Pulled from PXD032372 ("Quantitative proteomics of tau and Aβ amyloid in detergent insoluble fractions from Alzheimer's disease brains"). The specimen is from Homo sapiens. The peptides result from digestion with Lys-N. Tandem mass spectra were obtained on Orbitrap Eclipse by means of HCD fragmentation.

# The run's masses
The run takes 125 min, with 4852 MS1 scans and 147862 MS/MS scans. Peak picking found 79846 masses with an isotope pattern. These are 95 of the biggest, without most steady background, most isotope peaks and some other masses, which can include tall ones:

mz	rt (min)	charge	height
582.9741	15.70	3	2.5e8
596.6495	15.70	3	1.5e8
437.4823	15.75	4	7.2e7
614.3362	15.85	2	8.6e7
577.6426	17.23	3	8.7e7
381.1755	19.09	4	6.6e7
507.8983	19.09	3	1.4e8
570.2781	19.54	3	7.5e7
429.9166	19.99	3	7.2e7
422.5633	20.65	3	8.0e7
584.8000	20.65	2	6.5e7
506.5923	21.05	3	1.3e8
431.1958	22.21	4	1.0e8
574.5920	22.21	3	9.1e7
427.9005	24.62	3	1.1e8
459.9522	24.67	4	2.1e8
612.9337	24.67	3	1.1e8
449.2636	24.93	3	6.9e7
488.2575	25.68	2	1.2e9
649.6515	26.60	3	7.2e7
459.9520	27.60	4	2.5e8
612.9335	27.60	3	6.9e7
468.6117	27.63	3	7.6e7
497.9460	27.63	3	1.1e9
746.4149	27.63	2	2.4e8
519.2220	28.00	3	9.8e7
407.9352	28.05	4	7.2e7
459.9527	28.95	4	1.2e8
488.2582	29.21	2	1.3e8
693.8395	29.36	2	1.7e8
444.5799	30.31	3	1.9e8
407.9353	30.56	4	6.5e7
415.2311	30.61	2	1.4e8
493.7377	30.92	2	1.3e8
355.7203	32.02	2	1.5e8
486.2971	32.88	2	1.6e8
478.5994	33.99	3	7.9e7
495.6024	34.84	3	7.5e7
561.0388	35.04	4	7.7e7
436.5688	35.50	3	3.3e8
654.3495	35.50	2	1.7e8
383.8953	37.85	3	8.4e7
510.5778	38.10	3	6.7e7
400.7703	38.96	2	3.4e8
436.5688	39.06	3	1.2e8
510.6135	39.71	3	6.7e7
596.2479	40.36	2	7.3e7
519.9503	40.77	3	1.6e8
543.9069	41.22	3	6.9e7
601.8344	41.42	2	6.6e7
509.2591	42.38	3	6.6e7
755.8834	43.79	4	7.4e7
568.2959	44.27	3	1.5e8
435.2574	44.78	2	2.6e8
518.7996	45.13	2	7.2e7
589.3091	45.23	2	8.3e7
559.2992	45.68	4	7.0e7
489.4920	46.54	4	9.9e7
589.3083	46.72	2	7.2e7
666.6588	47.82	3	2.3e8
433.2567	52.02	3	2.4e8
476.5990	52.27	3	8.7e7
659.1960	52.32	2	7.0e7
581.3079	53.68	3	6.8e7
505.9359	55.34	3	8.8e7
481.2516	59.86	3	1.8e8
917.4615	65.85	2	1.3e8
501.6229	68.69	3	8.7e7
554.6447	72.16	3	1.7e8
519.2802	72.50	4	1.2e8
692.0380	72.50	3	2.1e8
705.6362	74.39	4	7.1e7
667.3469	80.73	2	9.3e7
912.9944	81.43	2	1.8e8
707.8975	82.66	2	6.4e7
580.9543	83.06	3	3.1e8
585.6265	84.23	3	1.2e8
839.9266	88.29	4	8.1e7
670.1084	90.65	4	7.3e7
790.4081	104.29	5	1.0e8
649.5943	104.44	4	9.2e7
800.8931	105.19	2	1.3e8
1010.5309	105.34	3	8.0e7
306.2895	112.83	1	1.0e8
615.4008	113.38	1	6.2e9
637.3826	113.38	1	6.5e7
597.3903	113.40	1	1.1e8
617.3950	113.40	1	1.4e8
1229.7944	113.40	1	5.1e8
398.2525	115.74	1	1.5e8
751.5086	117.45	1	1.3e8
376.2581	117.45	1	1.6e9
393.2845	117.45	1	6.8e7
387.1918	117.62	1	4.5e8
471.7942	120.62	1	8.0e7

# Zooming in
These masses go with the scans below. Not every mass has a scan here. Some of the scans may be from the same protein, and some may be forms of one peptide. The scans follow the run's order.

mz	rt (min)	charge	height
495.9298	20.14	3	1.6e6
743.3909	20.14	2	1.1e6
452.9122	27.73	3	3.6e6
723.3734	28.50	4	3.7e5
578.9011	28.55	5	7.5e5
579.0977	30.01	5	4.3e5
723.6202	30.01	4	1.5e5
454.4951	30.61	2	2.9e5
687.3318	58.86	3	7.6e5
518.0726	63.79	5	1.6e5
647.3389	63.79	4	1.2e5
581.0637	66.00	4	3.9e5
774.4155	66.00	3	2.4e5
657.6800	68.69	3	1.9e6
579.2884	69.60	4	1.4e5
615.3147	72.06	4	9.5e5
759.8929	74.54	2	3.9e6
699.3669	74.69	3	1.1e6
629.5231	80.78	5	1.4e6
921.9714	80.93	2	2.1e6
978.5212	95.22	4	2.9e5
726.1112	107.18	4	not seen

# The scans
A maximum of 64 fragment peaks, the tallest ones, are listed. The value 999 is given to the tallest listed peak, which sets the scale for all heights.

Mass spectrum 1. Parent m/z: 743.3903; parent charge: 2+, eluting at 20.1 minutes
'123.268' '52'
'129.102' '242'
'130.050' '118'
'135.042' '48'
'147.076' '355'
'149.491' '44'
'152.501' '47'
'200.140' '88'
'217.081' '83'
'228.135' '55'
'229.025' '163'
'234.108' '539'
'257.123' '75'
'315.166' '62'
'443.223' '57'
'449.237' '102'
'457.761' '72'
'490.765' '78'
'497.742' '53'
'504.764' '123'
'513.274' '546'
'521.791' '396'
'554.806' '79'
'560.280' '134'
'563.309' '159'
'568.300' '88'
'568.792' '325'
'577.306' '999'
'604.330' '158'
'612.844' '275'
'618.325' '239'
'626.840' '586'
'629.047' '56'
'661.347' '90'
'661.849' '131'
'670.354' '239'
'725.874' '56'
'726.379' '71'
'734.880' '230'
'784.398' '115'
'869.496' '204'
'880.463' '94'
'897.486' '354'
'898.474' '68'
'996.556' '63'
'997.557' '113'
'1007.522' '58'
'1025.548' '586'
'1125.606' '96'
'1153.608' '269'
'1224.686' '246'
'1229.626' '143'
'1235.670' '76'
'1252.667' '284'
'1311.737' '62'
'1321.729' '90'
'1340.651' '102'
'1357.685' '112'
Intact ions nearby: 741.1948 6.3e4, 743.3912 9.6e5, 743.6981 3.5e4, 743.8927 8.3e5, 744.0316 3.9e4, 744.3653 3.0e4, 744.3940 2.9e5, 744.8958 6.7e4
Peak assignments:
147.076	y1
234.108	y2
1229.626	y10
1357.685	y11
670.354	b5
784.398	b6
897.486	b7
1025.548	b8
513.274	b8 2+
1153.608	b9
577.306	b9 2+
1252.667	b10
626.840	b10 2+
130.050	y1-NH3
217.081	y2-NH3
315.166	y3-H2O
443.223	y4-H2O
1340.651	y11-NH3
880.463	b7-NH3
1007.522	b8-H2O
504.764	b8-NH3 2+
568.300	b9-H2O 2+
568.792	b9-NH3 2+
1235.670	b10-NH3
618.325	b10-NH3 2+
661.347	b11-H2O 2+
661.849	b11-NH3 2+
869.496	a7
997.557	a8
1125.606	a9
1224.686	a10
734.880	parent-NH3 2+
200.140	NI-CO internal
228.135	NI internal
257.123	QQ internal
Plausible peptides:
- KQQRENIQQVSQ [99%]
Source protein: Oxidation resistance protein 1 (OXR1, Q8N573)

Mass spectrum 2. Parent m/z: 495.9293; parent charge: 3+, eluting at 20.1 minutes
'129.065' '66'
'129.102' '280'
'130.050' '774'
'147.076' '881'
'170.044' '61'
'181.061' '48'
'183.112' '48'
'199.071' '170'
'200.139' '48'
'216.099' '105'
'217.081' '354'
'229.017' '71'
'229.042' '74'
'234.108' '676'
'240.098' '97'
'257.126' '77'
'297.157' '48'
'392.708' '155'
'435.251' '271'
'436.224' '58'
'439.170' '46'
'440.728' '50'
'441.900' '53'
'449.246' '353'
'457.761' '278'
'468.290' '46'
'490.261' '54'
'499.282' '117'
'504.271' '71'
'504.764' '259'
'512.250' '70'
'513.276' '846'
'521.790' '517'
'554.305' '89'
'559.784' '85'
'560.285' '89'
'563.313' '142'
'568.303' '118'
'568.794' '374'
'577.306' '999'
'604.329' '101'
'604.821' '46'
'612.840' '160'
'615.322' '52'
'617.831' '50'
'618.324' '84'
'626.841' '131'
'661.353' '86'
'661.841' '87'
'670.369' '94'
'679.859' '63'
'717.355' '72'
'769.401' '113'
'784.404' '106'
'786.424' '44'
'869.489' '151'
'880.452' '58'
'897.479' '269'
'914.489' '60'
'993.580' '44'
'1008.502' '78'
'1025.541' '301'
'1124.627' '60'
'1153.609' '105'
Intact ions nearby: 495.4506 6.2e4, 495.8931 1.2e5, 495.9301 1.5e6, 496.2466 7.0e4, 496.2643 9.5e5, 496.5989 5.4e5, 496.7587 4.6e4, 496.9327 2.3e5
Same neutral mass as scan 1, in a different charge state and at about the same time. Recurring here: that scan's b7, b8, b8 2+, b9, b9 2+, b10 2+, y1 and y2.
Peak assignments:
147.076	y1
234.108	y2
615.322	y10 2+
670.369	b5
784.404	b6
392.708	b6 2+
897.479	b7
449.246	b7 2+
1025.541	b8
513.276	b8 2+
1153.609	b9
577.306	b9 2+
626.841	b10 2+
129.065	y1-H2O
130.050	y1-NH3
216.099	y2-H2O
217.081	y2-NH3
880.452	b7-NH3
440.728	b7-NH3 2+
1008.502	b8-NH3
504.271	b8-H2O 2+
504.764	b8-NH3 2+
568.303	b9-H2O 2+
568.794	b9-NH3 2+
617.831	b10-H2O 2+
618.324	b10-NH3 2+
661.353	b11-H2O 2+
661.841	b11-NH3 2+
869.489	a7
490.261	parent-NH3 3+
257.126	QQ internal
Plausible peptides:
- KQQRENIQQVSQ [99%]
Source protein: Oxidation resistance protein 1 (OXR1, Q8N573)

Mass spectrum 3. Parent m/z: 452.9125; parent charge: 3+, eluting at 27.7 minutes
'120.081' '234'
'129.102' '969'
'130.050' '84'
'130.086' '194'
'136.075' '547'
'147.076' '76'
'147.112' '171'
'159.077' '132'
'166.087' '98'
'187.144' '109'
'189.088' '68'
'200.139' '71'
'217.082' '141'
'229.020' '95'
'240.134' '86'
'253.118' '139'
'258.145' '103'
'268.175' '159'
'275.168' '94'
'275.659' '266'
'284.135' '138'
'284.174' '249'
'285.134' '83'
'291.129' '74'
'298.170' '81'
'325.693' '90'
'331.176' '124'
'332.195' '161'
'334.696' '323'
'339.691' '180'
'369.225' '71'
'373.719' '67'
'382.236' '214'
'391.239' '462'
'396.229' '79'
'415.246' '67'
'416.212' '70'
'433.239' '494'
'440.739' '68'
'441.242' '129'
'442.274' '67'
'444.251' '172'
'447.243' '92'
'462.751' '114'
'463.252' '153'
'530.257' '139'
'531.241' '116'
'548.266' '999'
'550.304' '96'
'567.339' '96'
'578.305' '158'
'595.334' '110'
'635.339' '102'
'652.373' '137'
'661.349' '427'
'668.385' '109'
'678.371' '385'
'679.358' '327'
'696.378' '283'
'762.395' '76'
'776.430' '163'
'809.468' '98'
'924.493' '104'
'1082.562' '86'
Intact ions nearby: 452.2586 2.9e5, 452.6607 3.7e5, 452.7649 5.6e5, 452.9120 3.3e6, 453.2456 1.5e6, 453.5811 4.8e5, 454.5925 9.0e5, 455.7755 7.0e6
Peak assignments:
147.112	y1
275.168	y2
332.195	y3
433.239	y4
548.266	y5
661.349	y6
331.176	y6 2+
762.395	y7
595.334	b4
298.170	b4 2+
696.378	b5
809.468	b6
924.493	b7
462.751	b7 2+
1082.562	b9
129.102	y1-H2O
130.086	y1-NH3
258.145	y2-NH3
416.212	y4-NH3
530.257	y5-H2O
531.241	y5-NH3
268.175	b2-NH3
415.246	b3-NH3
578.305	b4-NH3
678.371	b5-H2O
679.358	b5-NH3
339.691	b5-H2O 2+
396.229	b6-H2O 2+
567.339	a4
668.385	a5
447.243	parent-NH3 3+
159.077	TG internal
189.088	DT-CO internal
217.082	DT internal
120.081	F immonium
136.075	Y immonium
Plausible peptides:
- KRFYTIDTGQK [99%]
Source protein: Oxidation resistance protein 1 (OXR1, Q8N573)

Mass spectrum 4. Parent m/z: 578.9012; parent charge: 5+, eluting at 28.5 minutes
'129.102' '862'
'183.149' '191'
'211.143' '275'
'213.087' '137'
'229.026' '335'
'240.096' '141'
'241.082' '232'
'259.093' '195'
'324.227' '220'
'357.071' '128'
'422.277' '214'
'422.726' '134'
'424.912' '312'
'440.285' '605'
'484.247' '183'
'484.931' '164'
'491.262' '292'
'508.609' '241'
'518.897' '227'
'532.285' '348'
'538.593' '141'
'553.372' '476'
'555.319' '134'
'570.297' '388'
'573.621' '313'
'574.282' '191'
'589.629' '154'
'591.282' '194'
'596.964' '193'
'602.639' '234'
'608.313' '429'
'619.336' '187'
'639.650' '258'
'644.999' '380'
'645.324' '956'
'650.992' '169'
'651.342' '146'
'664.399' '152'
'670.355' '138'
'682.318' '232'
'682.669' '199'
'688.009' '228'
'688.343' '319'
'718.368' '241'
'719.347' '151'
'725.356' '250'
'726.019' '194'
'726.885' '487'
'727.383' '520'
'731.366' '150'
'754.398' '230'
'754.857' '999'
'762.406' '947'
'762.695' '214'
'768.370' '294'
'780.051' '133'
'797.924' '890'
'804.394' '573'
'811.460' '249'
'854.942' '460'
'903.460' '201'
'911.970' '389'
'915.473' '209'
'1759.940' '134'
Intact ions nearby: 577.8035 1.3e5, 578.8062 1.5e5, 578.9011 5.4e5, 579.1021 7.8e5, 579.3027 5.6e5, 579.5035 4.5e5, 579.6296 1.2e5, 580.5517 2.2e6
Peak assignments:
491.262	y8 2+
555.319	y9 2+
619.336	y10 2+
726.885	y12 2+
484.931	y12 3+
762.406	y13 2+
508.609	y13 3+
797.924	y14 2+
532.285	y14 3+
854.942	y15 2+
570.297	y15 3+
911.970	y16 2+
608.313	y16 3+
650.992	y17 3+
780.051	y20 3+
440.285	b4
553.372	b5
811.460	b7
718.368	y12-NH3 2+
903.460	y16-NH3 2+
422.277	b4-H2O
664.399	b6-H2O
768.370	b14-NH3 2+
183.149	PI-CO internal
211.143	PI internal
241.082	EE-H2O internal
259.093	EE internal
324.227	PII internal
727.383	y12 2+ isotope
Plausible peptides:
- KTPIIEEEQNNAANTQKHPSRRSEL [99%]
Source protein: Oxidation resistance protein 1 (OXR1, Q8N573)

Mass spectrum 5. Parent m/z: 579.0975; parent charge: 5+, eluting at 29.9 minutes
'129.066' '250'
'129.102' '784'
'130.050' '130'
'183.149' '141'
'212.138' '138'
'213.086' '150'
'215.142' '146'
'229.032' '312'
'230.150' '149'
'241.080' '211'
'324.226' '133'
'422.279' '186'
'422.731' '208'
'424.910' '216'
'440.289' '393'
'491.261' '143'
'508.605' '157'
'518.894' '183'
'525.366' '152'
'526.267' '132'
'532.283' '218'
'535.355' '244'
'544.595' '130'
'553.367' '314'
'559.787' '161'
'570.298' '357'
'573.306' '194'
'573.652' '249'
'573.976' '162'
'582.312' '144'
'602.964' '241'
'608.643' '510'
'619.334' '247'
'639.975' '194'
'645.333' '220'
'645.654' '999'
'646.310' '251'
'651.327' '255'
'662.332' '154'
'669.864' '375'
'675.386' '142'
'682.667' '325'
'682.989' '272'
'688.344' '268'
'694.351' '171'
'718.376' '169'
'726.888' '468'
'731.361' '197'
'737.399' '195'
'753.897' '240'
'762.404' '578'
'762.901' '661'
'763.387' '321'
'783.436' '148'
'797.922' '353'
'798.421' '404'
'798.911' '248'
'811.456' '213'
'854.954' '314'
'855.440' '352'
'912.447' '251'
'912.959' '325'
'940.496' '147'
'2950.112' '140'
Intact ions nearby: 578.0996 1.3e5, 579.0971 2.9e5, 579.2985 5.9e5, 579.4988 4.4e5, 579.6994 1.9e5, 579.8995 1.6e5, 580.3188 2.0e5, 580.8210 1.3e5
Compared with scan 4, the neutral mass is about 0.98 Da heavier. The peaks in common include scan 4's b7, y8 2+, y10 2+, y12 2+, y13 2+, y13 3+, y14 2+ and y14 3+. Shifted by that mass, divided by the ion's charge: scan 4's y15 2+ to 855.440, y16 2+ to 912.447, y16 3+ to 608.643, y17 3+ to 651.327.
Peak assignments:
422.731	y7 2+
491.261	y8 2+
619.334	y10 2+
669.864	y11 2+
726.888	y12 2+
762.404	y13 2+
508.605	y13 3+
797.922	y14 2+
532.283	y14 3+
855.440	y15 2+
912.447	y16 2+
608.643	y16 3+
651.327	y17 3+
694.351	y18 3+
230.150	b2
440.289	b4
553.367	b5
811.456	b7
940.496	b8
718.376	y12-NH3 2+
753.897	y13-NH3 2+
212.138	b2-H2O
422.279	b4-H2O
535.355	b5-H2O
526.267	b9-NH3 2+
324.226	PII internal
582.312	PIIEE internal
762.901	y13 2+ isotope
798.421	y14 2+ isotope
Plausible peptides:
- KTPIIEEEQNN[Deamidated]AANTQKHPSRRSEL [75%]
- KTPIIEEEQN[Deamidated]NAANTQKHPSRRSEL [20%]
The site of the modification is ambiguous.
Source protein: Oxidation resistance protein 1 (OXR1, Q8N573)

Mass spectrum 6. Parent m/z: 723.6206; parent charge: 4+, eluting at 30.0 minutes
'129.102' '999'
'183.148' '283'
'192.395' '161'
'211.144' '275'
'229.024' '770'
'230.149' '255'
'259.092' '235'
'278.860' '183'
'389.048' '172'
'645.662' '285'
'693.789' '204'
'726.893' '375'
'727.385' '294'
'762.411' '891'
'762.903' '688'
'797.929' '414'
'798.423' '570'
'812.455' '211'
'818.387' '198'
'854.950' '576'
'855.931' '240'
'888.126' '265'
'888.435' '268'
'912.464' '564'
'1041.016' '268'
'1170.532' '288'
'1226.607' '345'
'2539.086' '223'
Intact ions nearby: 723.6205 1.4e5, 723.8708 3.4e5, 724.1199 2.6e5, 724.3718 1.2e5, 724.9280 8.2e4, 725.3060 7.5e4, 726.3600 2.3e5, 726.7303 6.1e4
Relative to scan 4, this peptide measures about 0.98 Da heavier. Recurring here: scan 4's y12 2+, y13 2+, y14 2+ and y15 2+. Moved by the same mass, divided by the ion's charge: scan 4's y16 2+ to 912.464.
Peak assignments:
726.893	y12 2+
762.411	y13 2+
797.929	y14 2+
854.950	y15 2+
912.464	y16 2+
1041.016	y18 2+
1226.607	y21 2+
230.149	b2
Plausible peptides:
- KTPIIEEEQN[Deamidated]NAANTQKHPSRRSEL [75%]
- KTPIIEEEQNN[Deamidated]AANTQKHPSRRSEL [5%]
The site of the modification is ambiguous.
Source protein: Oxidation resistance protein 1 (OXR1, Q8N573)

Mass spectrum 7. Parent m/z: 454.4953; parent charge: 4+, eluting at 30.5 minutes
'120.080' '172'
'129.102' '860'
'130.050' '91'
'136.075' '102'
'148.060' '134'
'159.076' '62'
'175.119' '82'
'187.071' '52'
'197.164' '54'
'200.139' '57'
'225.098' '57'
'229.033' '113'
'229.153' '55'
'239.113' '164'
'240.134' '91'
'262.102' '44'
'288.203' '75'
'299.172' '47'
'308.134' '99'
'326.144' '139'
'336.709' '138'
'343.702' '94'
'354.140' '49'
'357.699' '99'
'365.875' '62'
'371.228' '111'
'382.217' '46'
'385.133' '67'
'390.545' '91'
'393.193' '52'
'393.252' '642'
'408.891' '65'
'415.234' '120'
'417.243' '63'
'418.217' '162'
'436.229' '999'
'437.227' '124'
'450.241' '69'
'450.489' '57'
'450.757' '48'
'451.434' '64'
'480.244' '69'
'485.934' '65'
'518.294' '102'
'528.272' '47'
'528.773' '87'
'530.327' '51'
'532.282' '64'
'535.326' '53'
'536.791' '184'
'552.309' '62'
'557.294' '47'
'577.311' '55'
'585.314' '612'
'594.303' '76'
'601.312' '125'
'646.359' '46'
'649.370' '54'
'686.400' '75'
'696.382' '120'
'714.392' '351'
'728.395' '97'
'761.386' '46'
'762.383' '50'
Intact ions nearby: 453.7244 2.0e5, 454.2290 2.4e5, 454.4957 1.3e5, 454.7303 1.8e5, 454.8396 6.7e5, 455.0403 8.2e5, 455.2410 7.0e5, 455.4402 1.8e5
Peak assignments:
175.119	y1
288.203	y2
417.243	y3
594.303	y9 2+
371.228	b3
528.272	y4-H2O
528.773	y8-NH3 2+
450.241	parent-NH3 4+
450.489	parent-NH3 4+ isotope
Plausible peptides:
- KLEEKNRELEEELR [90%]
Source protein: C-Jun-amino-terminal kinase-interacting protein 4 (SPAG9, O60271)

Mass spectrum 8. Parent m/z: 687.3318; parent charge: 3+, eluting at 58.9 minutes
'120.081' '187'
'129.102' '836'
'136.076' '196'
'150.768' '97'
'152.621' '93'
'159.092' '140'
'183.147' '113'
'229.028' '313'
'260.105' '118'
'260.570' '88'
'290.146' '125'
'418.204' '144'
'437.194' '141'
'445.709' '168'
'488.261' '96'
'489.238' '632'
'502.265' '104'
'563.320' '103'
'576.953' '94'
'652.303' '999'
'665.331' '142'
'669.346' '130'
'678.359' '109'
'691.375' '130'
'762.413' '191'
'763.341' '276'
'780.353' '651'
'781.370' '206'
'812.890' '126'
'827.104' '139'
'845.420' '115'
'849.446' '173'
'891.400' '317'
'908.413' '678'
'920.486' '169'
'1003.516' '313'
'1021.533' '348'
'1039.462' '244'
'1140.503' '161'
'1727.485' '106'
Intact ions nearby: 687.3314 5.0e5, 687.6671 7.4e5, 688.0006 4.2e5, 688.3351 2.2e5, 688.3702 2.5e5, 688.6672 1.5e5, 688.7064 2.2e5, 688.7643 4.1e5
Peak assignments:
290.146	y2
418.204	y3
489.238	y4
652.303	y5
780.353	y6
908.413	y7
1039.462	y8
1140.503	y9
563.320	b5
691.375	b6
762.413	b7
849.446	b8
920.486	b9
1021.533	b10
763.341	y6-NH3
891.400	y7-NH3
445.709	y7-H2O 2+
1003.516	b10-H2O
502.265	b10-H2O 2+
812.890	b15-H2O 2+
260.105	MQ internal
120.081	F immonium
136.076	Y immonium
Plausible peptides:
- KTFVSQASATMQQYAQRD [99%]
Source protein: Oxidation resistance protein 1 (OXR1, Q8N573)

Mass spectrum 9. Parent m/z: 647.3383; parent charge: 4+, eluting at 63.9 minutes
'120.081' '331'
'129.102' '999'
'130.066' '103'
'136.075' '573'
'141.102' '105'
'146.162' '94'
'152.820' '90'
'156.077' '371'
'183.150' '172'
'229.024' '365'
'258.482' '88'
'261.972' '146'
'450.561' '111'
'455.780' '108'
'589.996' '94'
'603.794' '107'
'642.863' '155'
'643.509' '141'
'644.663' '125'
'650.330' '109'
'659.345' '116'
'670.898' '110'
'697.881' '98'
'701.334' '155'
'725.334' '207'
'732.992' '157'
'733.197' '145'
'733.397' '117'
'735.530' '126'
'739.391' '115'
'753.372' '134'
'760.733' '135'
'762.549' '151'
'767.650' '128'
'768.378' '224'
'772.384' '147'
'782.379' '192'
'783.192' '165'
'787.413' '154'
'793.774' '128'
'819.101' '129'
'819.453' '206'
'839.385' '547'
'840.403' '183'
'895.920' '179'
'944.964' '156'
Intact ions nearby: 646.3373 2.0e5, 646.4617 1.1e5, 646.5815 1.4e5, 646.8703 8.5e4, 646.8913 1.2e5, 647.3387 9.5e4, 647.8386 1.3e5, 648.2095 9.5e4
Peak assignments:
603.794	y10 2+
725.334	y12 2+
839.385	y14 2+
895.920	y15 2+
782.379	y20 3+
819.453	b15 2+
739.391	b19 3+
129.102	y1-H2O
120.081	F immonium
Plausible peptides:
- KIKESLPIDIDQLSGRDFC[Carbamidomethyl]HSK [90%]
Source protein: Oxidation resistance protein 1 (OXR1, Q8N573)

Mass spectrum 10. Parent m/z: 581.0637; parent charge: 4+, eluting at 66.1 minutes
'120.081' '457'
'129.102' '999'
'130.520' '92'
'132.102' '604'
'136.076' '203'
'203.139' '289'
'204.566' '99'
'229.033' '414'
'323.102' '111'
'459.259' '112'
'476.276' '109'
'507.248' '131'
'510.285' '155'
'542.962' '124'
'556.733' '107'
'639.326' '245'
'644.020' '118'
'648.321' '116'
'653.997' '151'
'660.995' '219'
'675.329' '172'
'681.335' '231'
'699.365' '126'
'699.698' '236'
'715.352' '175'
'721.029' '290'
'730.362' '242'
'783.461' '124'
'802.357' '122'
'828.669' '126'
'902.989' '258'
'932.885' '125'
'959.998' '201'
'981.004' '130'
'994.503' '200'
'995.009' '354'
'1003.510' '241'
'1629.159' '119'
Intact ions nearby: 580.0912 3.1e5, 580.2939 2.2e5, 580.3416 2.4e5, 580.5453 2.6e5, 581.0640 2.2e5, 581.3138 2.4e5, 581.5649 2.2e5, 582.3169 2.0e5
Peak assignments:
132.102	y1
203.139	y2
699.365	y19 3+
459.259	b8 2+
902.989	b16 2+
959.998	b17 2+
1003.510	b18 2+
994.503	b18-H2O 2+
995.009	b18-NH3 2+
507.248	TIEY internal
136.076	Y immonium
699.698	y19 3+ isotope
Plausible peptides:
- KPKGTIEYTVESRDSLNSIAL [90%]
Source protein: Oxidation resistance protein 1 (OXR1, Q8N573)

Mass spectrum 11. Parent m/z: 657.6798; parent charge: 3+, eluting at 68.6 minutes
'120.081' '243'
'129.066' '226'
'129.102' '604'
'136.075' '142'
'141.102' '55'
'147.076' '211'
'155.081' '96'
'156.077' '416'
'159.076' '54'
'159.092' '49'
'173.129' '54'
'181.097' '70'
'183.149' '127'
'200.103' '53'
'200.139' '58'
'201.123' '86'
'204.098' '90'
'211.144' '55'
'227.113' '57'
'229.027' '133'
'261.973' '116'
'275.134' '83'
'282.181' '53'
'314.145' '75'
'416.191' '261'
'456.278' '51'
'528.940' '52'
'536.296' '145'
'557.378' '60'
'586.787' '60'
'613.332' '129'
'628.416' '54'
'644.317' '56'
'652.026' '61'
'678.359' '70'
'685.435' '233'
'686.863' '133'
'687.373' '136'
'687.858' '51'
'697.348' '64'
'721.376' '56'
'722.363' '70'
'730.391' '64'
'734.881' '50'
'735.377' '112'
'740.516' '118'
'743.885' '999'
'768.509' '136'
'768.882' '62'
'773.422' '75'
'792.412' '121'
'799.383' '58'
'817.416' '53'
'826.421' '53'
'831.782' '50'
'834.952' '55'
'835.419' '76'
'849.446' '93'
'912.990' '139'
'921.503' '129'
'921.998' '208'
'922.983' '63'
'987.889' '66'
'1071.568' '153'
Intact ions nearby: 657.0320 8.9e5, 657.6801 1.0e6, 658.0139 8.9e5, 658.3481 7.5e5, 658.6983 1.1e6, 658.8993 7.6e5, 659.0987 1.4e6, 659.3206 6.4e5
Peak assignments:
147.076	y2
204.098	y3
275.134	y4
129.102	b2 2+
773.422	b7
1071.568	b10
536.296	b10 2+
613.332	b12 2+
686.863	b13 2+
743.885	b14 2+
792.412	b15 2+
912.990	b18 2+
129.066	y2-H2O
678.359	b13-NH3 2+
734.881	b14-H2O 2+
735.377	b14-NH3 2+
155.081	PG internal
183.149	PL-CO internal
200.103	AGA internal
211.144	PL internal
282.181	PLA internal
416.191	PGFN internal
120.081	F immonium
Plausible peptides:
- KKSQSVDINAPGFNPLAGAG [99%]
Source protein: Oxidation resistance protein 1 (OXR1, Q8N573)

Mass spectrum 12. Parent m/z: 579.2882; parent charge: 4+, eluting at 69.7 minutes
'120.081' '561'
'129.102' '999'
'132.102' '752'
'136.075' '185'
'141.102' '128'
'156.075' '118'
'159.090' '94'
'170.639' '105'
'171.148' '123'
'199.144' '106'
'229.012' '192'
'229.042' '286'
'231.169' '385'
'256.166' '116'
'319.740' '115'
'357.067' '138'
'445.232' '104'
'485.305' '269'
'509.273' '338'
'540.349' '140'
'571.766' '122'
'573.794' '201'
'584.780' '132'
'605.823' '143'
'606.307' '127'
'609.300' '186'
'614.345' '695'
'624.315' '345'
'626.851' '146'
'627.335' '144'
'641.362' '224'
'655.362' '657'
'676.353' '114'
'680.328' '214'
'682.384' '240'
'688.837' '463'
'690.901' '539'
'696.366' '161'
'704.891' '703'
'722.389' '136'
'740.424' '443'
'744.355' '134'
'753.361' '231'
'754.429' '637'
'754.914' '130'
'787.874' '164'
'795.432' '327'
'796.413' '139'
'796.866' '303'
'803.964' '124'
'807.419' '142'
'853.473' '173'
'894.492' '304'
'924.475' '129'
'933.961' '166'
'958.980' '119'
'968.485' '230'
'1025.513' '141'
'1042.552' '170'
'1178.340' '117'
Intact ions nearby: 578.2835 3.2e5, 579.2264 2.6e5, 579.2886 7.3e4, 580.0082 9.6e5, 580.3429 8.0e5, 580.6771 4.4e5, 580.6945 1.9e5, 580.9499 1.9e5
Peak assignments:
509.273	y9 2+
573.794	y10 2+
624.315	y11 2+
688.837	y12 2+
753.361	y13 2+
796.866	y14 2+
609.300	b5
722.389	b6
584.780	b10 2+
680.328	y12-NH3 2+
744.355	y13-H2O 2+
787.874	y14-H2O 2+
120.081	F immonium
Plausible peptides:
- KAFDFLSEETEASLASRREQ [90%]
Source protein: C-Jun-amino-terminal kinase-interacting protein 4 (SPAG9, O60271)

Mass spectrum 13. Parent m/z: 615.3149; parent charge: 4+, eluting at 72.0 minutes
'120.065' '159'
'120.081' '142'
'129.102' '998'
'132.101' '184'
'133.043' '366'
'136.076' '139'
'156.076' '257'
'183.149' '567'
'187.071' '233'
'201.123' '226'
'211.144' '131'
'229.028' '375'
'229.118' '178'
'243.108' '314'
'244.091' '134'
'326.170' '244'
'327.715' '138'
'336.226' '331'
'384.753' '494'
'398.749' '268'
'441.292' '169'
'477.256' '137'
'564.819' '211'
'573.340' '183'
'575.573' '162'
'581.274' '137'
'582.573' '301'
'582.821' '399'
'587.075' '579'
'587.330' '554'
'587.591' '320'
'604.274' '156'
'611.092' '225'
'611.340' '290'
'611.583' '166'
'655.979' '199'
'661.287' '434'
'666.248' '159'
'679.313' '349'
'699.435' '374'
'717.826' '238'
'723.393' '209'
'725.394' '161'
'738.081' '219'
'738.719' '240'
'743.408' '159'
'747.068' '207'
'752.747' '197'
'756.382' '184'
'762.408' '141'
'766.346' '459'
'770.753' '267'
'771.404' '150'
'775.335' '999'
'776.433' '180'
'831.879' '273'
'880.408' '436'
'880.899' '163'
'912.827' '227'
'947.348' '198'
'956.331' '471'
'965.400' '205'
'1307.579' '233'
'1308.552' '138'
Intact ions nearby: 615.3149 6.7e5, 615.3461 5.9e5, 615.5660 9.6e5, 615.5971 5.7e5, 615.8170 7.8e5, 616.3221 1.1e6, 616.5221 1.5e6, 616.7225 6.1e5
Compared with scan 9, this peptide measures about 128.09 Da lighter. Moved by the same mass, divided by the ion's charge: that scan's y12 2+ to 661.287 (y11 2+ here), y14 2+ to 775.335 (y13 2+ here), y15 2+ to 831.879 (y14 2+ here).
Peak assignments:
243.108	y2
965.400	y8
661.287	y11 2+
717.826	y12 2+
775.335	y13 2+
831.879	y14 2+
880.408	y15 2+
699.435	b6
398.749	b7 2+
766.346	y13-H2O 2+
326.170	PID internal
120.081	F immonium
133.043	C(cam) immonium
Plausible peptides:
- KIKESLPIDIDQLSGRDFC[Carbamidomethyl]HS [90%]
Source protein: Oxidation resistance protein 1 (OXR1, Q8N573)

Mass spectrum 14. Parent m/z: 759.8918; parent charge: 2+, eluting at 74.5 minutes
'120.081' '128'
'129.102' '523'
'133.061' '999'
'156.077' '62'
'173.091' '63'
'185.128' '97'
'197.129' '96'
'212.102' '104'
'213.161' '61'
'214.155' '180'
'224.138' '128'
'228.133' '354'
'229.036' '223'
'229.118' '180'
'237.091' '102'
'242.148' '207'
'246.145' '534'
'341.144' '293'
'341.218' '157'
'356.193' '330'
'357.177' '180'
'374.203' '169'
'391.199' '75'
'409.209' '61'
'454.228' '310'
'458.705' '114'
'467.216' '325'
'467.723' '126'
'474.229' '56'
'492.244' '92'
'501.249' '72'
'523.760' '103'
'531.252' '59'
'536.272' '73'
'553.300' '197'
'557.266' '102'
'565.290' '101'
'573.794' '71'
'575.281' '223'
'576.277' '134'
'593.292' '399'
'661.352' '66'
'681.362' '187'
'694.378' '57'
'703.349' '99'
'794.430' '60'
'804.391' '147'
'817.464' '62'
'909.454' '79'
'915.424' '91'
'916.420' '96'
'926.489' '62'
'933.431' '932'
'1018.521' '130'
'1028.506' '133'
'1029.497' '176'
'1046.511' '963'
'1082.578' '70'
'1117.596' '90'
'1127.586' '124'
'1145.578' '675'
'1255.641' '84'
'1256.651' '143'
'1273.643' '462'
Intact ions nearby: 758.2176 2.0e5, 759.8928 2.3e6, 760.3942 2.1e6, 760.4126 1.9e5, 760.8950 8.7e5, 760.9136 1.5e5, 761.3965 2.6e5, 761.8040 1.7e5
Peak assignments:
133.061	y1
246.145	y2
374.203	y3
926.489	y8
391.199	b3
492.244	b4
593.292	b5
804.391	b7
933.431	b8
467.216	b8 2+
1046.511	b9
523.760	b9 2+
1145.578	b10
1273.643	b11
228.133	y2-H2O
229.118	y2-NH3
356.193	y3-H2O
357.177	y3-NH3
474.229	b4-H2O
575.281	b5-H2O
915.424	b8-H2O
458.705	b8-NH3 2+
1028.506	b9-H2O
1029.497	b9-NH3
1255.641	b11-H2O
1018.521	a9
212.102	PN internal
213.161	LV internal
214.155	QL-CO internal
242.148	QL internal
341.144	PNE internal
341.218	LVQ internal
454.228	PNEL internal
553.300	PNELV internal
120.081	F immonium
916.420	b8-H2O isotope
Plausible peptides:
- KFDTTPNELVQLN [99%]
Source protein: Oxidation resistance protein 1 (OXR1, Q8N573)

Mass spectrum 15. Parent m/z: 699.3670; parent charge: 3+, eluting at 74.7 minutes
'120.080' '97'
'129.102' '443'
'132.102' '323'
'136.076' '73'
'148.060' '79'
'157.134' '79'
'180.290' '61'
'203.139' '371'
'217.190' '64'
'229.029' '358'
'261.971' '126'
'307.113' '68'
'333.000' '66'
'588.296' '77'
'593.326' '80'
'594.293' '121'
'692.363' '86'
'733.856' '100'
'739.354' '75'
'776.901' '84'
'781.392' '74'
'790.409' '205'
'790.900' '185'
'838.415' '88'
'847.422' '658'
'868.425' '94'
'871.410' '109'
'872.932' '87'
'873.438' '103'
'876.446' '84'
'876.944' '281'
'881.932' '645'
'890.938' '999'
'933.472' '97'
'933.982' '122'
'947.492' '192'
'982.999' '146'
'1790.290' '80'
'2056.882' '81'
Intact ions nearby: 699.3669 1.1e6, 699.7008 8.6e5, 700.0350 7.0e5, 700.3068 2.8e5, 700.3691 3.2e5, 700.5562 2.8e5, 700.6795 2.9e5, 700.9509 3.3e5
Against scan 10, this peptide measures about 225.15 Da lighter. The peaks in common include that scan's y1 and y2. Moved by the same mass, divided by the ion's charge: scan 10's b16 2+ to 790.409 (b14 2+ here), b17 2+ to 847.422 (b15 2+ here), b18 2+ to 890.938 (b16 2+ here).
Peak assignments:
132.102	y1
203.139	y2
692.363	b6
733.856	b13 2+
790.409	b14 2+
847.422	b15 2+
890.938	b16 2+
982.999	b18 2+
594.293	y11-NH3 2+
781.392	b14-H2O 2+
838.415	b15-H2O 2+
881.932	b16-H2O 2+
136.076	Y immonium
Plausible peptides:
- KGTIEYTVESRDSLNSIAL [90%]
Source protein: Oxidation resistance protein 1 (OXR1, Q8N573)

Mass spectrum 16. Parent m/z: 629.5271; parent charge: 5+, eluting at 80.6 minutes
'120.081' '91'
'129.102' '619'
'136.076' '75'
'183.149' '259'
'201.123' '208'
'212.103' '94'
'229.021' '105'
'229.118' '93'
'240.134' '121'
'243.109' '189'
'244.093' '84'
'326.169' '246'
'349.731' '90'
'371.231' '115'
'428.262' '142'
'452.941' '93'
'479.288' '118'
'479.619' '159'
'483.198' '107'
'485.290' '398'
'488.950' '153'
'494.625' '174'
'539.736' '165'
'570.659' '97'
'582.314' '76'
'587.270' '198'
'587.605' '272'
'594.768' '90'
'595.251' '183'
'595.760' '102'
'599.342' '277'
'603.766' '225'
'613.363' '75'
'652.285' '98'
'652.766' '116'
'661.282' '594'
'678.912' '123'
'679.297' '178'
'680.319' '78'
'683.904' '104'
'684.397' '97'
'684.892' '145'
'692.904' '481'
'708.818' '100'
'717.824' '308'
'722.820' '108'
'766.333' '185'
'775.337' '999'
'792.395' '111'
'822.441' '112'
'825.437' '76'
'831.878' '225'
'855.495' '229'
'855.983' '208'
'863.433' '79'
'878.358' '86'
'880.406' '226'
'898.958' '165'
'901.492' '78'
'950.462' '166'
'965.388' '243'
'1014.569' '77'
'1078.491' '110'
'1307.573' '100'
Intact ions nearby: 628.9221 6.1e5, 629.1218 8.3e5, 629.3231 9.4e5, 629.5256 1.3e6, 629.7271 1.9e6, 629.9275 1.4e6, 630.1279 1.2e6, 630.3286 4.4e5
Compared with scan 13, this peptide measures about 685.37 Da heavier. The peaks in common include scan 13's y2, y8, y11 2+, y12 2+, y13 2+, y14 2+ and y15 2+.
Peak assignments:
243.109	y2
878.358	y7
965.388	y8
483.198	y8 2+
539.736	y9 2+
603.766	y10 2+
661.282	y11 2+
717.824	y12 2+
775.337	y13 2+
831.878	y14 2+
880.406	y15 2+
587.270	y15 3+
371.231	b3
599.342	b5
692.904	b12 2+
494.625	b13 3+
855.495	b15 2+
570.659	b15 3+
594.768	y10-H2O 2+
595.251	y10-NH3 2+
652.285	y11-H2O 2+
652.766	y11-NH3 2+
708.818	y12-H2O 2+
766.333	y13-H2O 2+
240.134	b2-H2O
582.314	b5-NH3
683.904	b12-H2O 2+
684.397	b12-NH3 2+
201.123	SL internal
229.118	LD internal
244.093	DQ internal
326.169	PID internal
120.081	F immonium
587.605	y15 3+ isotope
Plausible peptides:
- KEILDSKIKESLPIDIDQLSGRDFC[Carbamidomethyl]HS [90%]
Source protein: Oxidation resistance protein 1 (OXR1, Q8N573)
Looks chimeric with: KKVADALTNAVAHVDDM[Oxidation]PNALSALSDLHAH/5 at m/z 628.92, with b6 613.363, y7 792.395, y8 863.433, y9 950.462

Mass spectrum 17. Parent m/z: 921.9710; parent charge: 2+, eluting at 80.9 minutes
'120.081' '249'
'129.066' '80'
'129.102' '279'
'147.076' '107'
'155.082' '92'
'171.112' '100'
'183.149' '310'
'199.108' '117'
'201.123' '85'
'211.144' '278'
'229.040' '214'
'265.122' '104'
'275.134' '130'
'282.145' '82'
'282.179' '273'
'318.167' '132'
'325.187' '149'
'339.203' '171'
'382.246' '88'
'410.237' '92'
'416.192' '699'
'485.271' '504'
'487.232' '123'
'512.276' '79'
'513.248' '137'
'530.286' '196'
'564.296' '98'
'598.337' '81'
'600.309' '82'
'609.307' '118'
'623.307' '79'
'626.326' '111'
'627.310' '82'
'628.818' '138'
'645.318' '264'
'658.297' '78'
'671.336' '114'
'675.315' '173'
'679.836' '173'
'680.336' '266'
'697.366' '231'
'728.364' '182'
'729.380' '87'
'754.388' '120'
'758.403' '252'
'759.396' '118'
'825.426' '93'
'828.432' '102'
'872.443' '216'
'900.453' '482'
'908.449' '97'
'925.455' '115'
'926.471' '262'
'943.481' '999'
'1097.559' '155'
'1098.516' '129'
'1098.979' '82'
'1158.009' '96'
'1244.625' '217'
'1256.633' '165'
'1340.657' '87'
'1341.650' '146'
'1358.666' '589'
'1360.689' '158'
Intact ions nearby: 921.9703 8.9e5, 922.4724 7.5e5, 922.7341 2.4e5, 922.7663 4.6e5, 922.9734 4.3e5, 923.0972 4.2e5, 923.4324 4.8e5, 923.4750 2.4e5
Against scan 11, this peptide measures about 128.09 Da lighter. Shared peaks include that scan's y2 and y4. Shifted by that mass, divided by the ion's charge: scan 11's b7 to 645.318 (b6 here), b10 to 943.481 (b9 here), b14 2+ to 679.836 (b13 2+ here), b15 2+ to 728.364 (b14 2+ here).
Peak assignments:
147.076	y2
275.134	y4
485.271	y6
900.453	y10
530.286	b5
645.318	b6
758.403	b7
872.443	b8
943.481	b9
1097.559	b11
1244.625	b12
1358.666	b13
679.836	b13 2+
728.364	b14 2+
129.066	y2-H2O
199.108	b2-NH3
512.276	b5-H2O
627.310	b6-H2O
1340.657	b13-H2O
1341.650	b13-NH3
155.082	PG internal
183.149	PL-CO internal
211.144	PL internal
282.179	PLA internal
325.187	NPL internal
339.203	PLAG internal
410.237	PLAGA internal
416.192	PGFN internal
626.326	PGFNPL internal
120.081	F immonium
680.336	b13 2+ isotope
Plausible peptides:
- KSQSVDINAPGFNPLAGAG [99%]
Source protein: Oxidation resistance protein 1 (OXR1, Q8N573)

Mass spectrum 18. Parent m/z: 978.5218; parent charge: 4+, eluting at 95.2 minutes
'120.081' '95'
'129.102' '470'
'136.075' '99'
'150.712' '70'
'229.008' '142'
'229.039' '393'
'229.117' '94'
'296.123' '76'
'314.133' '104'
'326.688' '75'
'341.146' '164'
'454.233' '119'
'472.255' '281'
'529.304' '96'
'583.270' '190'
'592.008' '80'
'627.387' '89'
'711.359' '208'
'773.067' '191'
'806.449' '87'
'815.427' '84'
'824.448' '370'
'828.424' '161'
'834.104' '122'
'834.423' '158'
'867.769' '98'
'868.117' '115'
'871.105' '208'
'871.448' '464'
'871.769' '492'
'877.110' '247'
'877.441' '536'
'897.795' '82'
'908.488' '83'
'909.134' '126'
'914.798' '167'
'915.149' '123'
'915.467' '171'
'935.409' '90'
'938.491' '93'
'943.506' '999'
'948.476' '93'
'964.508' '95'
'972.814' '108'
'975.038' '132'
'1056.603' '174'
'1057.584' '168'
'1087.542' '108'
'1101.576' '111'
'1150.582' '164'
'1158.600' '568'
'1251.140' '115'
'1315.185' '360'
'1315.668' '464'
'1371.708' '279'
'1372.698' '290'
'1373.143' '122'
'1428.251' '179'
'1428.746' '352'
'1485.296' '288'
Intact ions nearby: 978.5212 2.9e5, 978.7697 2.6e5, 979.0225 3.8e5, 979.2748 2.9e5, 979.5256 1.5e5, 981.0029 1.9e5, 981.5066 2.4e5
Peak assignments:
943.506	y8
472.255	y8 2+
1056.603	y9
627.387	b6
1057.584	b19 2+
1158.600	b21 2+
834.104	b23 3+
1315.185	b24 2+
877.110	b24 3+
1371.708	b25 2+
914.798	b25 3+
1428.251	b26 2+
120.081	b2-H2O 2+
341.146	PDQ internal
454.233	LPDQ internal
877.441	b24 3+ isotope
1428.746	b26 2+ isotope
Plausible peptides:
- KQVATVKADLESESFRPNLSDPSELLLPDQIEKLT [60%]
Source protein: Oxidation resistance protein 1 (OXR1, Q8N573), if the peptide is right

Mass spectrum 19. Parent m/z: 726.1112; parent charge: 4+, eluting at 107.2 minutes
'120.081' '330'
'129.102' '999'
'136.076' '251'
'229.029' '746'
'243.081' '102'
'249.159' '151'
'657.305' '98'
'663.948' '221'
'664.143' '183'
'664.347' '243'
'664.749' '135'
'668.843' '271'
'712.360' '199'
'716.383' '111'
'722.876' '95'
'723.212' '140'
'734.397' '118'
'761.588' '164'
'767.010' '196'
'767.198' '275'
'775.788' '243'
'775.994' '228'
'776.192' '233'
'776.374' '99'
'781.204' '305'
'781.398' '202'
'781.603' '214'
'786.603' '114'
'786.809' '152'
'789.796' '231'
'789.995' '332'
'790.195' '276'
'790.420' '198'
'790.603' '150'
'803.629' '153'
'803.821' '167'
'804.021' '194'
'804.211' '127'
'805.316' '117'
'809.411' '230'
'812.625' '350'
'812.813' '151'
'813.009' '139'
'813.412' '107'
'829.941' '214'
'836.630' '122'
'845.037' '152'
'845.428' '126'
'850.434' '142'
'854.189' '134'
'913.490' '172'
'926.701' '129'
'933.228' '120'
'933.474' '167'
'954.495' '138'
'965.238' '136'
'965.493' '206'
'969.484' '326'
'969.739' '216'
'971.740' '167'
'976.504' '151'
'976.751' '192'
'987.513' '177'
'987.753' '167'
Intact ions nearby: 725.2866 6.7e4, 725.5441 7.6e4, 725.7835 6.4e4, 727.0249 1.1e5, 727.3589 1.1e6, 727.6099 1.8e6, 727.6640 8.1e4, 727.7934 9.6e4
Peak assignments: no assignments
Plausible peptides: no confident match

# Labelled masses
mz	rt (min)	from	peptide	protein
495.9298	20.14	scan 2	KQQRENIQQVSQ	OXR1
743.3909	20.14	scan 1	KQQRENIQQVSQ	OXR1
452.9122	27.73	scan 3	KRFYTIDTGQK	OXR1
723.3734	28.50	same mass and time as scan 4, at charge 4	KTPIIEEEQNNAANTQKHPSRRSEL	OXR1
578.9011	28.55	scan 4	KTPIIEEEQNNAANTQKHPSRRSEL	OXR1
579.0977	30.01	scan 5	KTPIIEEEQNN[Deamidated]AANTQKHPSRRSEL (site uncertain)	OXR1
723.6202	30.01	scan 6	KTPIIEEEQN[Deamidated]NAANTQKHPSRRSEL (site uncertain)	OXR1
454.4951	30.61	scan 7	KLEEKNRELEEELR	SPAG9
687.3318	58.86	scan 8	KTFVSQASATMQQYAQRD	OXR1
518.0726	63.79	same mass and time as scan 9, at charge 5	KIKESLPIDIDQLSGRDFC[Carbamidomethyl]HSK	OXR1
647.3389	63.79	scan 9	KIKESLPIDIDQLSGRDFC[Carbamidomethyl]HSK	OXR1
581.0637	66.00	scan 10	KPKGTIEYTVESRDSLNSIAL	OXR1
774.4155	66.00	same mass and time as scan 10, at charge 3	KPKGTIEYTVESRDSLNSIAL	OXR1
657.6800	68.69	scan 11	KKSQSVDINAPGFNPLAGAG	OXR1
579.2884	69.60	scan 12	KAFDFLSEETEASLASRREQ	SPAG9
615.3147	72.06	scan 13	KIKESLPIDIDQLSGRDFC[Carbamidomethyl]HS	OXR1
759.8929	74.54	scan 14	KFDTTPNELVQLN	OXR1
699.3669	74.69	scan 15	KGTIEYTVESRDSLNSIAL	OXR1
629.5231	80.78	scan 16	KEILDSKIKESLPIDIDQLSGRDFC[Carbamidomethyl]HS	OXR1
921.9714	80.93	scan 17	KSQSVDINAPGFNPLAGAG	OXR1
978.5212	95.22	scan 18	KQVATVKADLESESFRPNLSDPSELLLPDQIEKLT (uncertain)	OXR1, if the peptide is right
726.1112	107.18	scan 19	unknown	-

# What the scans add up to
- Scans 1, 2, 3, 4, 5, 6, 8, 9, 10, 11, 13, 14, 15, 16 and 17: 12 peptides of Oxidation resistance protein 1 (OXR1, Q8N573). These scans cover residues 12-31, 44-79, 94-127, 275-302, 516-527 and 569-586 of its 874 residues. Scan 18 may belong here too.
- Scans 7 and 12: 2 peptides of C-Jun-amino-terminal kinase-interacting protein 4 (SPAG9, O60271). These scans cover residues 461-474 and 605-624 of its 1321 residues.